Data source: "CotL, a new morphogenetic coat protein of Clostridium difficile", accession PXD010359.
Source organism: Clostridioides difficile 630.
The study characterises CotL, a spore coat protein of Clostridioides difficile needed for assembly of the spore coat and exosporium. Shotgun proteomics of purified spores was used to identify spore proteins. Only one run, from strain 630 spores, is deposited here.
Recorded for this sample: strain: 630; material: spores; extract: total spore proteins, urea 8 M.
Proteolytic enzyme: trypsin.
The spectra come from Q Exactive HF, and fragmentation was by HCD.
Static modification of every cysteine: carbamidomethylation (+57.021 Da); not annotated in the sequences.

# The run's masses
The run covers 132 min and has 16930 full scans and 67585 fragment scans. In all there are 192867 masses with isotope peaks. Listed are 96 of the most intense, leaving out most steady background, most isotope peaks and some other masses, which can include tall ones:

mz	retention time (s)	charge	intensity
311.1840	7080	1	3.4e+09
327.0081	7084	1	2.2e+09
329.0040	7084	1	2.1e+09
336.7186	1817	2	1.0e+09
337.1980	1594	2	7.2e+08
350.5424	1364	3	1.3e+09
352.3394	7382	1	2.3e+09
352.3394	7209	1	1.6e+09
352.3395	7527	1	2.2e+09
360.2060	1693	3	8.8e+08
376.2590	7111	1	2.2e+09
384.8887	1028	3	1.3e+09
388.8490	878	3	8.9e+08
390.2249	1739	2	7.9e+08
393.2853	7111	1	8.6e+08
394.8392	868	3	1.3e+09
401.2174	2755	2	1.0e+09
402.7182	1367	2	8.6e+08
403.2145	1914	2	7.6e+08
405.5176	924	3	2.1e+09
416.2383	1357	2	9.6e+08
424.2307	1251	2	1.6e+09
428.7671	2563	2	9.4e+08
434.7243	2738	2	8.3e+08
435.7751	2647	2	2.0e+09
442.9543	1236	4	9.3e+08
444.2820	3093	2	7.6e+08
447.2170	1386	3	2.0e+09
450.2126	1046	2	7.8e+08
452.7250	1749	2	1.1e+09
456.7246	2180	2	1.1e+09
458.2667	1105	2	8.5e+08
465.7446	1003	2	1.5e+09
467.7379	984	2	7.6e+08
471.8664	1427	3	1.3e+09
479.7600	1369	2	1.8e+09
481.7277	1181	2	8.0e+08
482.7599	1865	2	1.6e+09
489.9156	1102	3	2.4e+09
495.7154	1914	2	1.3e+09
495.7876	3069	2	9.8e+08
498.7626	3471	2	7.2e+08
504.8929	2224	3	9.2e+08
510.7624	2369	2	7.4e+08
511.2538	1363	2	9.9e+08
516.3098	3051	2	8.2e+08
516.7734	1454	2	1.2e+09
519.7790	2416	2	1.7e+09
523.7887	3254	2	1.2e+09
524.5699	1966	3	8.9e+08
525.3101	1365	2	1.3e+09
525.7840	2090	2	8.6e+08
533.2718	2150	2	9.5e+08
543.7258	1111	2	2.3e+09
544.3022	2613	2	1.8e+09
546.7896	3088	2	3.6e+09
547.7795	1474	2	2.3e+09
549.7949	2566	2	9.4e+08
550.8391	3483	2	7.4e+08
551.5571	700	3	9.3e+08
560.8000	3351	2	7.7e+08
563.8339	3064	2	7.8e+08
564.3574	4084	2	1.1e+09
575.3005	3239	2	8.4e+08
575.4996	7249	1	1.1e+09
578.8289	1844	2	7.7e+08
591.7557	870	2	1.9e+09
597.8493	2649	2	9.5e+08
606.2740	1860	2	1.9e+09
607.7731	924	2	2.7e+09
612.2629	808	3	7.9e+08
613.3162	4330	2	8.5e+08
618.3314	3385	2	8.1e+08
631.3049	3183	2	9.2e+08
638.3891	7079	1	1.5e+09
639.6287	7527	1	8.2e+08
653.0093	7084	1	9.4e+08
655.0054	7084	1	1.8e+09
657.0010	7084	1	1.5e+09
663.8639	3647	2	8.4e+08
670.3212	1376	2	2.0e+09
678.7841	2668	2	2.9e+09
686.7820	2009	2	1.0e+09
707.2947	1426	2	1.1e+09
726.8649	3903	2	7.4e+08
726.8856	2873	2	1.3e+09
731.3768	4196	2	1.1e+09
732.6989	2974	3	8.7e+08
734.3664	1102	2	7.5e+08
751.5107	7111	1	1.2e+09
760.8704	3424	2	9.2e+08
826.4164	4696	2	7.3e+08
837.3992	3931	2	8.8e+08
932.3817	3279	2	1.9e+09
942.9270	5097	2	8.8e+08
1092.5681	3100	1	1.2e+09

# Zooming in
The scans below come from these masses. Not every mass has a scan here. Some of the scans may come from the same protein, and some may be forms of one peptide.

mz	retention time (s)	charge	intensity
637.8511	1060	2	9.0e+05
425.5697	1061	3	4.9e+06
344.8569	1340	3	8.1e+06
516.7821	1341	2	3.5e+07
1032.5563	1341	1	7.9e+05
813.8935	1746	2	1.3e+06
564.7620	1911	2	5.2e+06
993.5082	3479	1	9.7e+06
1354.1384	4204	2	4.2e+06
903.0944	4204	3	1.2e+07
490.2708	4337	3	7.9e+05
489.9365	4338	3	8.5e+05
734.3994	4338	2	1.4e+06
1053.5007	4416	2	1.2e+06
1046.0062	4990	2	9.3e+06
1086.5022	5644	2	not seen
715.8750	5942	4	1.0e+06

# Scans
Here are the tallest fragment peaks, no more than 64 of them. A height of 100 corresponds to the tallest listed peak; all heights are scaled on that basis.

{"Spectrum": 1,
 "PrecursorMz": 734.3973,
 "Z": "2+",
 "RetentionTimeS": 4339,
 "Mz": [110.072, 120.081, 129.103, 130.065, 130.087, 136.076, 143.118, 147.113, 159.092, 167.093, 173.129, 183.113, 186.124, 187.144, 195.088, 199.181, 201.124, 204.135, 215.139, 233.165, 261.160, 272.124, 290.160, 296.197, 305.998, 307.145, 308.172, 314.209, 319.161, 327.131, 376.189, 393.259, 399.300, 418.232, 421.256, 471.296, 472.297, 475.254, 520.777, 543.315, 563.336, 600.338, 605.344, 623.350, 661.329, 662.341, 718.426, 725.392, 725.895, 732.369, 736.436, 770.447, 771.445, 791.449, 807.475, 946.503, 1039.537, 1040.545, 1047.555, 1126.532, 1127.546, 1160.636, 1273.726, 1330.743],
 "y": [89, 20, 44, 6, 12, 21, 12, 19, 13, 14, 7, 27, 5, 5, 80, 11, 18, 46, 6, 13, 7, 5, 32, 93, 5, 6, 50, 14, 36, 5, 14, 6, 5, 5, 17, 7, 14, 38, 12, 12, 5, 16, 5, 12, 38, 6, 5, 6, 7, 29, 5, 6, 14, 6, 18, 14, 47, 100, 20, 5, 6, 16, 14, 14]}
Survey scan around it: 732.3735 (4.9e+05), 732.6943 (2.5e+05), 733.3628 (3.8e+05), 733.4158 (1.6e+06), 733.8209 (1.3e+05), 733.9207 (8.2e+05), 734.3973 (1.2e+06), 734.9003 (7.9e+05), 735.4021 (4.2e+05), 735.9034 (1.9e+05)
Fragment matches: 110.072 [imm H]; 129.103 [y1-18]; 130.087 [y1-17]; 147.113 [y1]; 159.092 [imm W]; 167.093 [a2]; 186.124 [y2-18]; 187.144 [internal-LT-28]; 195.088 [b2]; 204.135 [y2]; 215.139 [internal-LT]; 272.124 [internal-GVD]; 290.160 [b3-18]; 308.172 [b3]; 319.161 [y3]; 393.259 [a4]; 418.232 [y4]; 421.256 [b4]; 475.254 [y5]; 605.344 [b6-18]; 623.350 [b6]; 661.329 [y6]; 718.426 [b7-18]; 725.392 [prec-18^2+]; 725.895 [prec-17^2+]; 732.369 [y7]; 736.436 [b7]; 807.475 [b8]; 946.503 [y9]; 1047.555 [y10]; 1160.636 [y11]; 1273.726 [y12]; 1330.743 [y13]
Match: HGLLTTIAWGVDGK (confidence 90%)
Source protein: Glycerol kinase (glpK2, Q18BQ0)
Looks chimeric with: VTLIPGDGIGPEVAK, charge 2, m/z 733.42; its peaks: 201.124 [b2]; 314.209 [b3]; 543.315 [y5]; 600.338 [y6]; 770.447 [y8]

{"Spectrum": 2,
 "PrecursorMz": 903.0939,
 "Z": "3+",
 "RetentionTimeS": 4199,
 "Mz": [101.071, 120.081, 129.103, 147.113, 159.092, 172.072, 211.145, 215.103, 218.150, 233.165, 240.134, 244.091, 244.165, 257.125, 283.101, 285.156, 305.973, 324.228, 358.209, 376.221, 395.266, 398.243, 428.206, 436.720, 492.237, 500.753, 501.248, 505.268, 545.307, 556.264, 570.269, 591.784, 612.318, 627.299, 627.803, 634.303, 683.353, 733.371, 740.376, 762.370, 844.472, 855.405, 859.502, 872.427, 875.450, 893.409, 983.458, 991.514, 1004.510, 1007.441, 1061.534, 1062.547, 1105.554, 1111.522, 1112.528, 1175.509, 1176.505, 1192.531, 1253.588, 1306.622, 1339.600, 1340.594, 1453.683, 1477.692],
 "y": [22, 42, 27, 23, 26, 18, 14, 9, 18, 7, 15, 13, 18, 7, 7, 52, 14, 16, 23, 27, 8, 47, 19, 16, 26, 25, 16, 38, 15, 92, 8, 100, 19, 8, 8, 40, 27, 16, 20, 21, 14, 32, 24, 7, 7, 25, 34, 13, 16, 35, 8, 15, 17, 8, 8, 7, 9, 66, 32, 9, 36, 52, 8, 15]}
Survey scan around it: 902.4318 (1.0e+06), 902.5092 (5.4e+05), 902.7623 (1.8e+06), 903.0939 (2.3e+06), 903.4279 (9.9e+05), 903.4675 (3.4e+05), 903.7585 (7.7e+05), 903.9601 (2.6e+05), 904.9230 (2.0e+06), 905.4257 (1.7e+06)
Fragment matches: 101.071 [imm Q]; 120.081 [imm F]; 129.103 [y1-18]; 147.113 [y1]; 211.145 [b2]; 218.150 [y2]; 244.091 [internal-DQ]; 257.125 [internal-QQ]; 324.228 [b3]; 358.209 [y4-18]; 376.221 [y4]; 395.266 [b4]; 505.268 [y5]; 570.269 [internal-PIAGCA]; 612.318 [b6]; 634.303 [y6]; 683.353 [b7]; 733.371 [y7]; 740.376 [b8]; 762.370 [y14^2+]; 855.405 [b9]; 893.409 [y8]; 983.458 [b10]; 1007.441 [y9]; 1111.522 [b11]; 1112.528 [b11 13C]; 1175.509 [y11-17]; 1176.505 [y11-17 13C]; 1192.531 [y11]; 1253.588 [b13]; 1339.600 [y12]; 1340.594 [y12 13C]
Match: IPIAGCAGDQQAALFGQNCVEEGTAK with an M+2 precursor (confidence 98%)
Source protein: Glycerol kinase (glpK2, Q18BQ0)

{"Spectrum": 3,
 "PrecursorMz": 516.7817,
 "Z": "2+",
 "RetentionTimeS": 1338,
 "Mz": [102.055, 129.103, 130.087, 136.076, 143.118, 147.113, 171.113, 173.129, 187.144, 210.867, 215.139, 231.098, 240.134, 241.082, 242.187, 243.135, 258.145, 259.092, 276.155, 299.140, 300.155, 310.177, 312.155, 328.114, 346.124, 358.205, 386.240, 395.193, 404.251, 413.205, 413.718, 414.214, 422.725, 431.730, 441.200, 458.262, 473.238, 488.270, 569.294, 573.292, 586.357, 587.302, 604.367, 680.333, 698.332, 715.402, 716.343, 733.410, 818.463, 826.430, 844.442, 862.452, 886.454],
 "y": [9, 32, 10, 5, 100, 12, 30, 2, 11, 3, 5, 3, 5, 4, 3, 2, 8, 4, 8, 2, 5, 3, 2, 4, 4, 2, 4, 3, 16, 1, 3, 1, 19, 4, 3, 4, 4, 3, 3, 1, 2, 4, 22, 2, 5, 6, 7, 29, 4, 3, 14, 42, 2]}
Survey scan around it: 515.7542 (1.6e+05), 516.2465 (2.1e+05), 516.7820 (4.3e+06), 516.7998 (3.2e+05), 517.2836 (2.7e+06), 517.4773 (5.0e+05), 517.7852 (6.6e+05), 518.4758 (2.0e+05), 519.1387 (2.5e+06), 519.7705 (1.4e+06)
Fragment matches: 102.055 [imm E]; 129.103 [y1-18]; 130.087 [y1-17]; 143.118 [a2]; 147.113 [y1]; 171.113 [b2]; 215.139 [internal-LE-28]; 231.098 [internal-EE-28]; 241.082 [internal-EE-18]; 242.187 [internal-IK]; 243.135 [internal-LE]; 258.145 [y2-18]; 259.092 [internal-EE]; 276.155 [y2]; 300.155 [b3]; 328.114 [internal-EES-18]; 346.124 [internal-EES]; 358.205 [y6-18^2+]; 386.240 [y3-18]; 404.251 [y3]; 422.725 [y7-18^2+]; 431.730 [y7^2+]; 458.262 [internal-ESIK]; 488.270 [y8^2+]; 586.357 [y5-18]; 604.367 [y5]; 715.402 [y6-18]; 733.410 [y6]; 844.442 [y7-18]; 862.452 [y7]; 886.454 [b8]
Match: GLEESIKEK (confidence 99%)
Source protein: Glycerol kinase (glpK2, Q18BQ0)

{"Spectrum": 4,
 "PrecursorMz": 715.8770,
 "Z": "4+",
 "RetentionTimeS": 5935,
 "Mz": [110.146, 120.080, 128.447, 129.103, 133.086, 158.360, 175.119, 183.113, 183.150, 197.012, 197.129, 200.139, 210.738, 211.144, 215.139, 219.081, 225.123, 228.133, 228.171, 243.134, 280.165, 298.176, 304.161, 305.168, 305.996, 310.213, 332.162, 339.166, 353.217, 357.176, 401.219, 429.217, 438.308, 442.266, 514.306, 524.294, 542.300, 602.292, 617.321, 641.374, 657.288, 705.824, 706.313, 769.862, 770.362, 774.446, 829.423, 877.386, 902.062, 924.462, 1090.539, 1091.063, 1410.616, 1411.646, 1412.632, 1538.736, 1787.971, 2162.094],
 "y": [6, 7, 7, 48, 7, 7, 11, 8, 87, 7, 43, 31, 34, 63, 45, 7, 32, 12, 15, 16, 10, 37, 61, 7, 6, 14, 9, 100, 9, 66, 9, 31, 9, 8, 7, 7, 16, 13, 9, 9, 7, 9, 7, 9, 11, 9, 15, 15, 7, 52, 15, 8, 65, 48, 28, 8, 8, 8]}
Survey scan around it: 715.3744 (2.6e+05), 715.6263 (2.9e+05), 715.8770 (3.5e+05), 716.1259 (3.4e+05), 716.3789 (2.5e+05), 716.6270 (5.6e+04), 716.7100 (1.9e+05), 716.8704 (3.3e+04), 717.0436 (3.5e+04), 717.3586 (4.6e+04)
Fragment matches: 175.119 [y1]; 183.150 [internal-IP-28]; 200.139 [internal-LN-28]; 211.144 [internal-IP]; 215.139 [a2]; 219.081 [internal-SM]; 225.123 [b2-18]; 228.133 [internal-LN]; 228.171 [internal-VK]; 243.134 [b2]; 280.165 [internal-PIS-18]; 298.176 [internal-PIS]; 304.161 [y2]; 310.213 [internal-PLV]; 332.162 [internal-ISM]; 339.166 [b3-18]; 357.176 [b3]; 429.217 [internal-PISM]; 438.308 [internal-PLVK]; 542.300 [internal-PISML]; 657.288 [y5]; 705.824 [y12^2+]; 769.862 [y13^2+]; 770.362 [y13^2+ 13C]; 877.386 [y7]; 924.462 [y16^2+]; 1410.616 [y12]; 1538.736 [y13]; 2162.094 [y19-17]
Match: ELNIPISMLPLVKPSSYVYGHTDER with an M+2 precursor (confidence 90%)
Source protein: Glycerol kinase (glpK2, Q18BQ0)

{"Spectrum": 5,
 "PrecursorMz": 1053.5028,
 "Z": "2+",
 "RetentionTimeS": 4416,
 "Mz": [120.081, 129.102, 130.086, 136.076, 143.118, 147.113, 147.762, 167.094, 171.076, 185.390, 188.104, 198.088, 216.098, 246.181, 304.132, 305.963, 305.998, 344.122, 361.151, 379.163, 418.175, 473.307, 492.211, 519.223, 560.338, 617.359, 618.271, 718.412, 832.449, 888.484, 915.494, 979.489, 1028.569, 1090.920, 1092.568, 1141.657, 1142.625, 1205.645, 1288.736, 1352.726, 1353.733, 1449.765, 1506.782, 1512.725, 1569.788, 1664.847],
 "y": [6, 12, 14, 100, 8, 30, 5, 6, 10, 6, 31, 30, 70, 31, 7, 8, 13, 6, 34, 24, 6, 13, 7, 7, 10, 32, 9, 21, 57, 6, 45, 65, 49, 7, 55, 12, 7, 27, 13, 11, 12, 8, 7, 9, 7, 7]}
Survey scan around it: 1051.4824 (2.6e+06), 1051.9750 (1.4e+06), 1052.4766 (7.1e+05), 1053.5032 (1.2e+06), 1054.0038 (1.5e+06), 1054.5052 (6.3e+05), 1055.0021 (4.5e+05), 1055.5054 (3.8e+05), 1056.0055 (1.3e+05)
Fragment matches: 120.081 [imm F]; 129.102 [y1-18]; 130.086 [y1-17]; 136.076 [imm Y]; 147.113 [y1]; 188.104 [a2]; 198.088 [b2-18]; 216.098 [b2]; 246.181 [y2]; 361.151 [b3-18]; 379.163 [b3]; 418.175 [b4-18]; 473.307 [y4]; 519.223 [b5-18]; 560.338 [y5]; 617.359 [y6]; 718.412 [y7]; 832.449 [y8]; 915.494 [y9-64]; 979.489 [y9]; 1028.569 [y10-64]; 1092.568 [y10]; 1141.657 [y11-64]; 1205.645 [y11]; 1352.726 [y12]; 1353.733 [y12 13C]; 1569.788 [y14]
Match: NTYGTGCFLLM(+15.99)NTGSNIVK (confidence 99%)
Source protein: Glycerol kinase (glpK2, Q18BQ0)

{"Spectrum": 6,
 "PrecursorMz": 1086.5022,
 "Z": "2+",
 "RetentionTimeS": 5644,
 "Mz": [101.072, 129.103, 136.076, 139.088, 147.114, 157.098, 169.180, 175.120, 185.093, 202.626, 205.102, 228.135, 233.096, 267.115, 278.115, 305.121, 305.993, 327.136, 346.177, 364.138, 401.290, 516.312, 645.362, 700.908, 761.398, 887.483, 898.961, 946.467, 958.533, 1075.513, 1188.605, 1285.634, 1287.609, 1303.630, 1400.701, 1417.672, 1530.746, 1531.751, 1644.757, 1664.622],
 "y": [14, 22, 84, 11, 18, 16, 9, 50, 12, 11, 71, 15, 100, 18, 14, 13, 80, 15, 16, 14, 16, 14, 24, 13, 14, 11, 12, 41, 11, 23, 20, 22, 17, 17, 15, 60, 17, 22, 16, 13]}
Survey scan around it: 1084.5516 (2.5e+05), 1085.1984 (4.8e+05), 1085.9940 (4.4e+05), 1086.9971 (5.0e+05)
Fragment matches: 136.076 [imm Y]; 175.120 [y1]; 205.102 [a2]; 228.135 [internal-NI]; 233.096 [b2]; 278.115 [internal-YN]; 364.138 [b3]; 401.290 [y3]; 516.312 [y4]; 645.362 [y5]; 946.467 [y7]; 1075.513 [y8]; 1188.605 [y9]; 1285.634 [y10-18]; 1303.630 [y10]; 1417.672 [y11]; 1530.746 [y12]; 1531.751 [y12 13C]
Match: TMMYNINDLEWDEDILR with an M+1 precursor (confidence 90%)
Source protein: Glycerol kinase (glpK2, Q18BQ0)

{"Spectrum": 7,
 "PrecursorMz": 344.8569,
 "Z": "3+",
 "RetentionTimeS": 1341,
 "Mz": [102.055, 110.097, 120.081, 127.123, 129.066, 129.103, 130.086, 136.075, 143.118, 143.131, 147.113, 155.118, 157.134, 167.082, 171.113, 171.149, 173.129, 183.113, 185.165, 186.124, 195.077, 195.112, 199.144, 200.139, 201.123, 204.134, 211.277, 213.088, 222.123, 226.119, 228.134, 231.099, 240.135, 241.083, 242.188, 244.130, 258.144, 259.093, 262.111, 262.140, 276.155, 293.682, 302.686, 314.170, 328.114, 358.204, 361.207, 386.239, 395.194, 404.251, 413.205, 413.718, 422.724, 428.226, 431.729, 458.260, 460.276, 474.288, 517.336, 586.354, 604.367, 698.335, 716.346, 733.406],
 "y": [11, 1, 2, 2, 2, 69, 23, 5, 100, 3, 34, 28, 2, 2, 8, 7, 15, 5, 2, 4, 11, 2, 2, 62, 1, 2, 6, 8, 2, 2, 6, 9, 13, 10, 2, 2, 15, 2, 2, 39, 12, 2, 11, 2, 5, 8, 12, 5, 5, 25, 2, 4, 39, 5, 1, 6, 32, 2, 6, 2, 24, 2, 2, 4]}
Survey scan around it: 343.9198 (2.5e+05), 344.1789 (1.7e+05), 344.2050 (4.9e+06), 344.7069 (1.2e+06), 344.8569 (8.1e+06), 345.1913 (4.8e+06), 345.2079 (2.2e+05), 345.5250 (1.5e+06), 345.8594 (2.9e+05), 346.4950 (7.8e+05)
Same neutral mass as scan 3, at another charge and at about the same time. The peaks in common include that scan's b2, y1, y2, y3, y5, y6 and y7^2+.
Fragment matches: 102.055 [imm E]; 129.103 [y1-18]; 130.086 [y1-17]; 143.118 [a2]; 147.113 [y1]; 171.113 [b2]; 173.129 [internal-SI-28]; 183.113 [internal-SI-18]; 201.123 [internal-SI]; 231.099 [internal-EE-28]; 241.083 [internal-EE-18]; 242.188 [internal-IK]; 258.144 [y2-18]; 259.093 [internal-EE]; 276.155 [y2]; 293.682 [y5-18^2+]; 302.686 [y5^2+]; 358.204 [y6-18^2+]; 386.239 [y3-18]; 404.251 [y3]; 422.724 [y7-18^2+]; 431.729 [y7^2+]; 458.260 [internal-ESIK]; 517.336 [y4]; 586.354 [y5-18]; 604.367 [y5]; 733.406 [y6]
Match: GLEESIKEK (confidence 99%)
Source protein: Glycerol kinase (glpK2, Q18BQ0)

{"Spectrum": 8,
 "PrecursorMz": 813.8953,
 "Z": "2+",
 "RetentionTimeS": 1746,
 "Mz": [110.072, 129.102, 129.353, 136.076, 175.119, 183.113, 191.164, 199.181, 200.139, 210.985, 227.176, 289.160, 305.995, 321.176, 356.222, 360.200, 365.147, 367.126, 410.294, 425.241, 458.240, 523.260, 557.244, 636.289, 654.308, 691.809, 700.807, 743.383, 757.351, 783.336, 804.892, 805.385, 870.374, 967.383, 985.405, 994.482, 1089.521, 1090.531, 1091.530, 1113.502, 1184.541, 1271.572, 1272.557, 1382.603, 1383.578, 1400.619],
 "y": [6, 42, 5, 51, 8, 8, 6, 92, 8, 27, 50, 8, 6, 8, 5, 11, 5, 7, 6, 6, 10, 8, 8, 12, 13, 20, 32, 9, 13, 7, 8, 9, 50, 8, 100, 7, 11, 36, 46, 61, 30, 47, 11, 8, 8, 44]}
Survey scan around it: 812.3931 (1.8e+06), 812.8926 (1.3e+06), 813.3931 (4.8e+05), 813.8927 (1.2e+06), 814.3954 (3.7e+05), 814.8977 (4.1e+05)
Fragment matches: 136.076 [imm Y]; 175.119 [y1]; 199.181 [a2]; 200.139 [internal-AK]; 227.176 [b2]; 289.160 [y2]; 356.222 [b3]; 360.200 [y3]; 425.241 [b4-18]; 523.260 [y4]; 557.244 [y9^2+]; 636.289 [y11^2+]; 654.308 [y5]; 691.809 [y12-18^2+]; 700.807 [y12^2+]; 757.351 [y13^2+]; 783.336 [y6]; 804.892 [prec-18^2+]; 805.385 [prec-17^2+]; 870.374 [y7]; 967.383 [y8-18]; 985.405 [y8]; 1113.502 [y9]; 1184.541 [y10]; 1271.572 [y11]; 1382.603 [y12-18]; 1383.578 [y12-17]; 1400.619 [y12]
Match: IIESAKDSEMYANR (confidence 99%)
Source protein: Glycerol kinase (glpK2, Q18BQ0)

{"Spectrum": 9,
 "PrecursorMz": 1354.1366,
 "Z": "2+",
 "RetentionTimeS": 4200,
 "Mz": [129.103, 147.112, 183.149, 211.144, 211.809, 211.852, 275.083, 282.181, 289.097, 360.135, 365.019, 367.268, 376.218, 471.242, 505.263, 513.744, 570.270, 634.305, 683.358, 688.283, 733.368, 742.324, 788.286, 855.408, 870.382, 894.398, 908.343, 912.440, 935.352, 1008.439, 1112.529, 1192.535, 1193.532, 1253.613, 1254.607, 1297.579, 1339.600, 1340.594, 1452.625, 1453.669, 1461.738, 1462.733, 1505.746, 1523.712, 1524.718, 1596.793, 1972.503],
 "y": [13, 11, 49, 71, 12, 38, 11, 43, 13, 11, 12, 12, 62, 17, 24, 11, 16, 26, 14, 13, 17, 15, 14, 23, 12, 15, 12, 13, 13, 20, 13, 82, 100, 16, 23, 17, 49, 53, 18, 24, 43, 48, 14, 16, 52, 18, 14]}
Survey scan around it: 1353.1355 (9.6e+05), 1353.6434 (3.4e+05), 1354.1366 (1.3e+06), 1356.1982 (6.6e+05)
Fragment matches: 129.103 [y1-18]; 147.112 [y1]; 183.149 [a2]; 211.144 [b2]; 282.181 [internal-PIA]; 289.097 [internal-AGC]; 360.135 [internal-AGCA]; 376.218 [y4]; 505.263 [y5]; 570.270 [internal-PIAGCA]; 634.305 [y6]; 683.358 [b7]; 733.368 [y7]; 855.408 [b9]; 1008.439 [y9]; 1193.532 [y11]; 1253.613 [b13]; 1254.607 [b13 13C]; 1340.594 [y12]; 1453.669 [y13]; 1524.718 [y14]
Match: IPIAGCAGDQQAALFGQN(+0.98)CVEEGTAK with an M+1 precursor (confidence 50%); else IPIAGCAGDQQAALFGQNCVEEGTAK with an M+2 precursor (confidence 35%)
The extra dalton could be deamidation or an isotope peak.
Source protein: Glycerol kinase (glpK2, Q18BQ0)

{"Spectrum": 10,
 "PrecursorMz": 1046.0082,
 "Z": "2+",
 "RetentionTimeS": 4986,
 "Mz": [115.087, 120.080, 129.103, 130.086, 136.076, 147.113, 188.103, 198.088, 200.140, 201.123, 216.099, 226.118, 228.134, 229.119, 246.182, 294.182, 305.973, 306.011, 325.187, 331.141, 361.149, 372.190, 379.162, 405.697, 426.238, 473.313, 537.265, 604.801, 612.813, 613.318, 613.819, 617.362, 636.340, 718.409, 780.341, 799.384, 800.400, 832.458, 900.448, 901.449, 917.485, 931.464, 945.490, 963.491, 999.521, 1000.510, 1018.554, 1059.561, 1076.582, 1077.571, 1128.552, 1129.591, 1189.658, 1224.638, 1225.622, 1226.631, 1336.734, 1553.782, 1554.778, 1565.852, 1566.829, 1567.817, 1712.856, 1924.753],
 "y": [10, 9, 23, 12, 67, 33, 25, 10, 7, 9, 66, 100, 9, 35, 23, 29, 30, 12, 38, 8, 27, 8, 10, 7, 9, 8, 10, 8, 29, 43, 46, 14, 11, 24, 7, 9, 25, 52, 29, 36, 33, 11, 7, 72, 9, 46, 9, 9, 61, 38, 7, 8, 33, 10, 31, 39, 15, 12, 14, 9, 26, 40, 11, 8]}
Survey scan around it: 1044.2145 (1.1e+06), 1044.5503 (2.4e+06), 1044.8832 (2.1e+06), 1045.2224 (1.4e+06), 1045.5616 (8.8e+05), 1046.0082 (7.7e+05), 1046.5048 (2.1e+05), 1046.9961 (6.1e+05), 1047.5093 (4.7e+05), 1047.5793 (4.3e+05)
Fragment matches: 120.080 [imm F]; 129.103 [y1-18]; 130.086 [y1-17]; 136.076 [imm Y]; 147.113 [y1]; 188.103 [a2]; 198.088 [b2-18]; 216.099 [b2]; 246.182 [y2]; 361.149 [b3-18]; 372.190 [internal-GSNI]; 379.162 [b3]; 473.313 [y4]; 617.362 [y6]; 718.409 [y7]; 832.458 [y8]; 945.490 [y9-18]; 963.491 [y9]; 1059.561 [y10-17]; 1076.582 [y10]; 1189.658 [y11]; 1336.734 [y12]; 1553.782 [y14]; 1554.778 [y14 13C]
Match: NTYGTGCFLLMNTGSNIVK with an M+1 precursor (confidence 99%)
Source protein: Glycerol kinase (glpK2, Q18BQ0)

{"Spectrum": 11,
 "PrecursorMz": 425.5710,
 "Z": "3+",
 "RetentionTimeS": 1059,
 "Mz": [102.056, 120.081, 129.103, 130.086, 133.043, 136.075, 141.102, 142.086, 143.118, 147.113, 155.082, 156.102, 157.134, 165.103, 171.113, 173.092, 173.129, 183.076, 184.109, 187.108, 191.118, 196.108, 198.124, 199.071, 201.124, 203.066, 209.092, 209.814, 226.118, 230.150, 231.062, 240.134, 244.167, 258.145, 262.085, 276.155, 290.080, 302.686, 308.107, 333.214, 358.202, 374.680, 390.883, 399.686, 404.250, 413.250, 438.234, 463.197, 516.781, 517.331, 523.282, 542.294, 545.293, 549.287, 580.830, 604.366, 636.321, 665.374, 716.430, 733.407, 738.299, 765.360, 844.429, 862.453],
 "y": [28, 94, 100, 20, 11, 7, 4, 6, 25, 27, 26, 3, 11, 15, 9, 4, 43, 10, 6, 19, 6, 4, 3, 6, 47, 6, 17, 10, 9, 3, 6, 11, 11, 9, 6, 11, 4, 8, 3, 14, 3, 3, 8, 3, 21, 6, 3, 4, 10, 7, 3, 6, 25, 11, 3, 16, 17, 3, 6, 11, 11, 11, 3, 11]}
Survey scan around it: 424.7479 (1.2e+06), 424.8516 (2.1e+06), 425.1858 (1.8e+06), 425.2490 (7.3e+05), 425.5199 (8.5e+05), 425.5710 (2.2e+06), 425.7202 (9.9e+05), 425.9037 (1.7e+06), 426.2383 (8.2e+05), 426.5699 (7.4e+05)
Compared with scan 7, the neutral mass is about 242.14 Da heavier. Recurring here: that scan's y1, y2, y3, y4, y5, y5^2+ and y6. Moved by the same mass: that scan's b2 to 413.250 (b4 here).
Fragment matches: 102.056 [imm E]; 129.103 [y1-18]; 130.086 [y1-17]; 147.113 [y1]; 198.124 [b4-18^2+]; 226.118 [b2-17]; 258.145 [y2-18]; 276.155 [y2]; 302.686 [y5^2+]; 358.202 [y6-18^2+]; 404.250 [y3]; 413.250 [b4]; 516.781 [y9^2+]; 517.331 [y4]; 542.294 [b5]; 580.830 [y10^2+]; 604.366 [y5]; 733.407 [y6]; 862.453 [y7]
Match: NKGLEESIKEK (confidence 99%)
Source protein: Glycerol kinase (glpK2, Q18BQ0)

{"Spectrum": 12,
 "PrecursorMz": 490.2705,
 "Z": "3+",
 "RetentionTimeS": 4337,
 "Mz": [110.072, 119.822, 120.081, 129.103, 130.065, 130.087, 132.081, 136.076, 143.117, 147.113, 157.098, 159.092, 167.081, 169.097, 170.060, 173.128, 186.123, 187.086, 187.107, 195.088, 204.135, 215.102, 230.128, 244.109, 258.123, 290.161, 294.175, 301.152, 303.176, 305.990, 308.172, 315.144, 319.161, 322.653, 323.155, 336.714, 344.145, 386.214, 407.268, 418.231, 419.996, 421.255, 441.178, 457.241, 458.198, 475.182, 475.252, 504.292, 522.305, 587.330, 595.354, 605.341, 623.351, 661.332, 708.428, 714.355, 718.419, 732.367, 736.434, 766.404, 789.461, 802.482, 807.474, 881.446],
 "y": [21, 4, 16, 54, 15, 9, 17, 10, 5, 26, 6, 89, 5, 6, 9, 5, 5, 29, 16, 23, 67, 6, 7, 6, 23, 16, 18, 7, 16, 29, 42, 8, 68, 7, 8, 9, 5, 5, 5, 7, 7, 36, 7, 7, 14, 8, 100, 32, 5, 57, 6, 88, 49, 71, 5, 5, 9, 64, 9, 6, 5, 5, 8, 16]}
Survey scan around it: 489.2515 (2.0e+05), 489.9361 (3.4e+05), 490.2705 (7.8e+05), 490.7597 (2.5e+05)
Fragment matches: 110.072 [imm H]; 129.103 [y1-18]; 130.087 [y1-17]; 147.113 [y1]; 157.098 [internal-GV]; 159.092 [imm W]; 186.123 [y2-18]; 187.107 [y2-17]; 195.088 [b2]; 204.135 [y2]; 215.102 [internal-VD]; 230.128 [internal-AW-28]; 244.109 [internal-WG]; 258.123 [internal-AW]; 290.161 [b3-18]; 301.152 [y3-18]; 303.176 [b6-18^2+]; 308.172 [b3]; 315.144 [internal-AWG]; 319.161 [y3]; 322.653 [y6-17^2+]; 323.155 [y6-17^2+ 13C]; 418.231 [y4]; 421.255 [b4]; 457.241 [y5-18]; 475.252 [y5]; 504.292 [b5-18]; 522.305 [b5]; 595.354 [a6]; 605.341 [b6-18]; 623.351 [b6]; 661.332 [y6]; 714.355 [y7-18]; 718.419 [b7-18]; 732.367 [y7]; 736.434 [b7]; 789.461 [b8-18]; 807.474 [b8]
Match: HGLLTTIAWGVDGK with an M+1 precursor (confidence 99%)
Source protein: Glycerol kinase (glpK2, Q18BQ0)

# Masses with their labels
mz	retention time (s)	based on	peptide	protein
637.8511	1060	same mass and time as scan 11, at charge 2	NKGLEESIKEK	glpK2
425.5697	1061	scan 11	NKGLEESIKEK	glpK2
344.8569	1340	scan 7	GLEESIKEK	glpK2
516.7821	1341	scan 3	GLEESIKEK	glpK2
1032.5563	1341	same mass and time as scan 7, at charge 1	GLEESIKEK	glpK2
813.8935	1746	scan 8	IIESAKDSEMYANR	glpK2
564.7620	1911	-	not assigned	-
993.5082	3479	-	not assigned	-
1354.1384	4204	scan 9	IPIAGCAGDQQAALFGQN(+0.98)CVEEGTAK with an M+1 precursor (uncertain)	glpK2
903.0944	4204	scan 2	IPIAGCAGDQQAALFGQNCVEEGTAK with an M+2 precursor	glpK2
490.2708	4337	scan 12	HGLLTTIAWGVDGK with an M+1 precursor	glpK2
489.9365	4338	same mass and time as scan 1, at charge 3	HGLLTTIAWGVDGK	glpK2
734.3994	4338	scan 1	HGLLTTIAWGVDGK	glpK2
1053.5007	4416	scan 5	NTYGTGCFLLM(+15.99)NTGSNIVK	glpK2
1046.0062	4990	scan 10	NTYGTGCFLLMNTGSNIVK with an M+1 precursor	glpK2
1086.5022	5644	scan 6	TMMYNINDLEWDEDILR with an M+1 precursor	glpK2
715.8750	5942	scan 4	ELNIPISMLPLVKPSSYVYGHTDER with an M+2 precursor	glpK2

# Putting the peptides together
- Scans 1, 2, 3, 4, 5, 6, 7, 8, 9, 10, 11 and 12: 8 peptides of Glycerol kinase (glpK2, Q18BQ0). These scans cover residues 117-127, 189-230, 237-281, 284-297 and 322-335 of its 504 residues.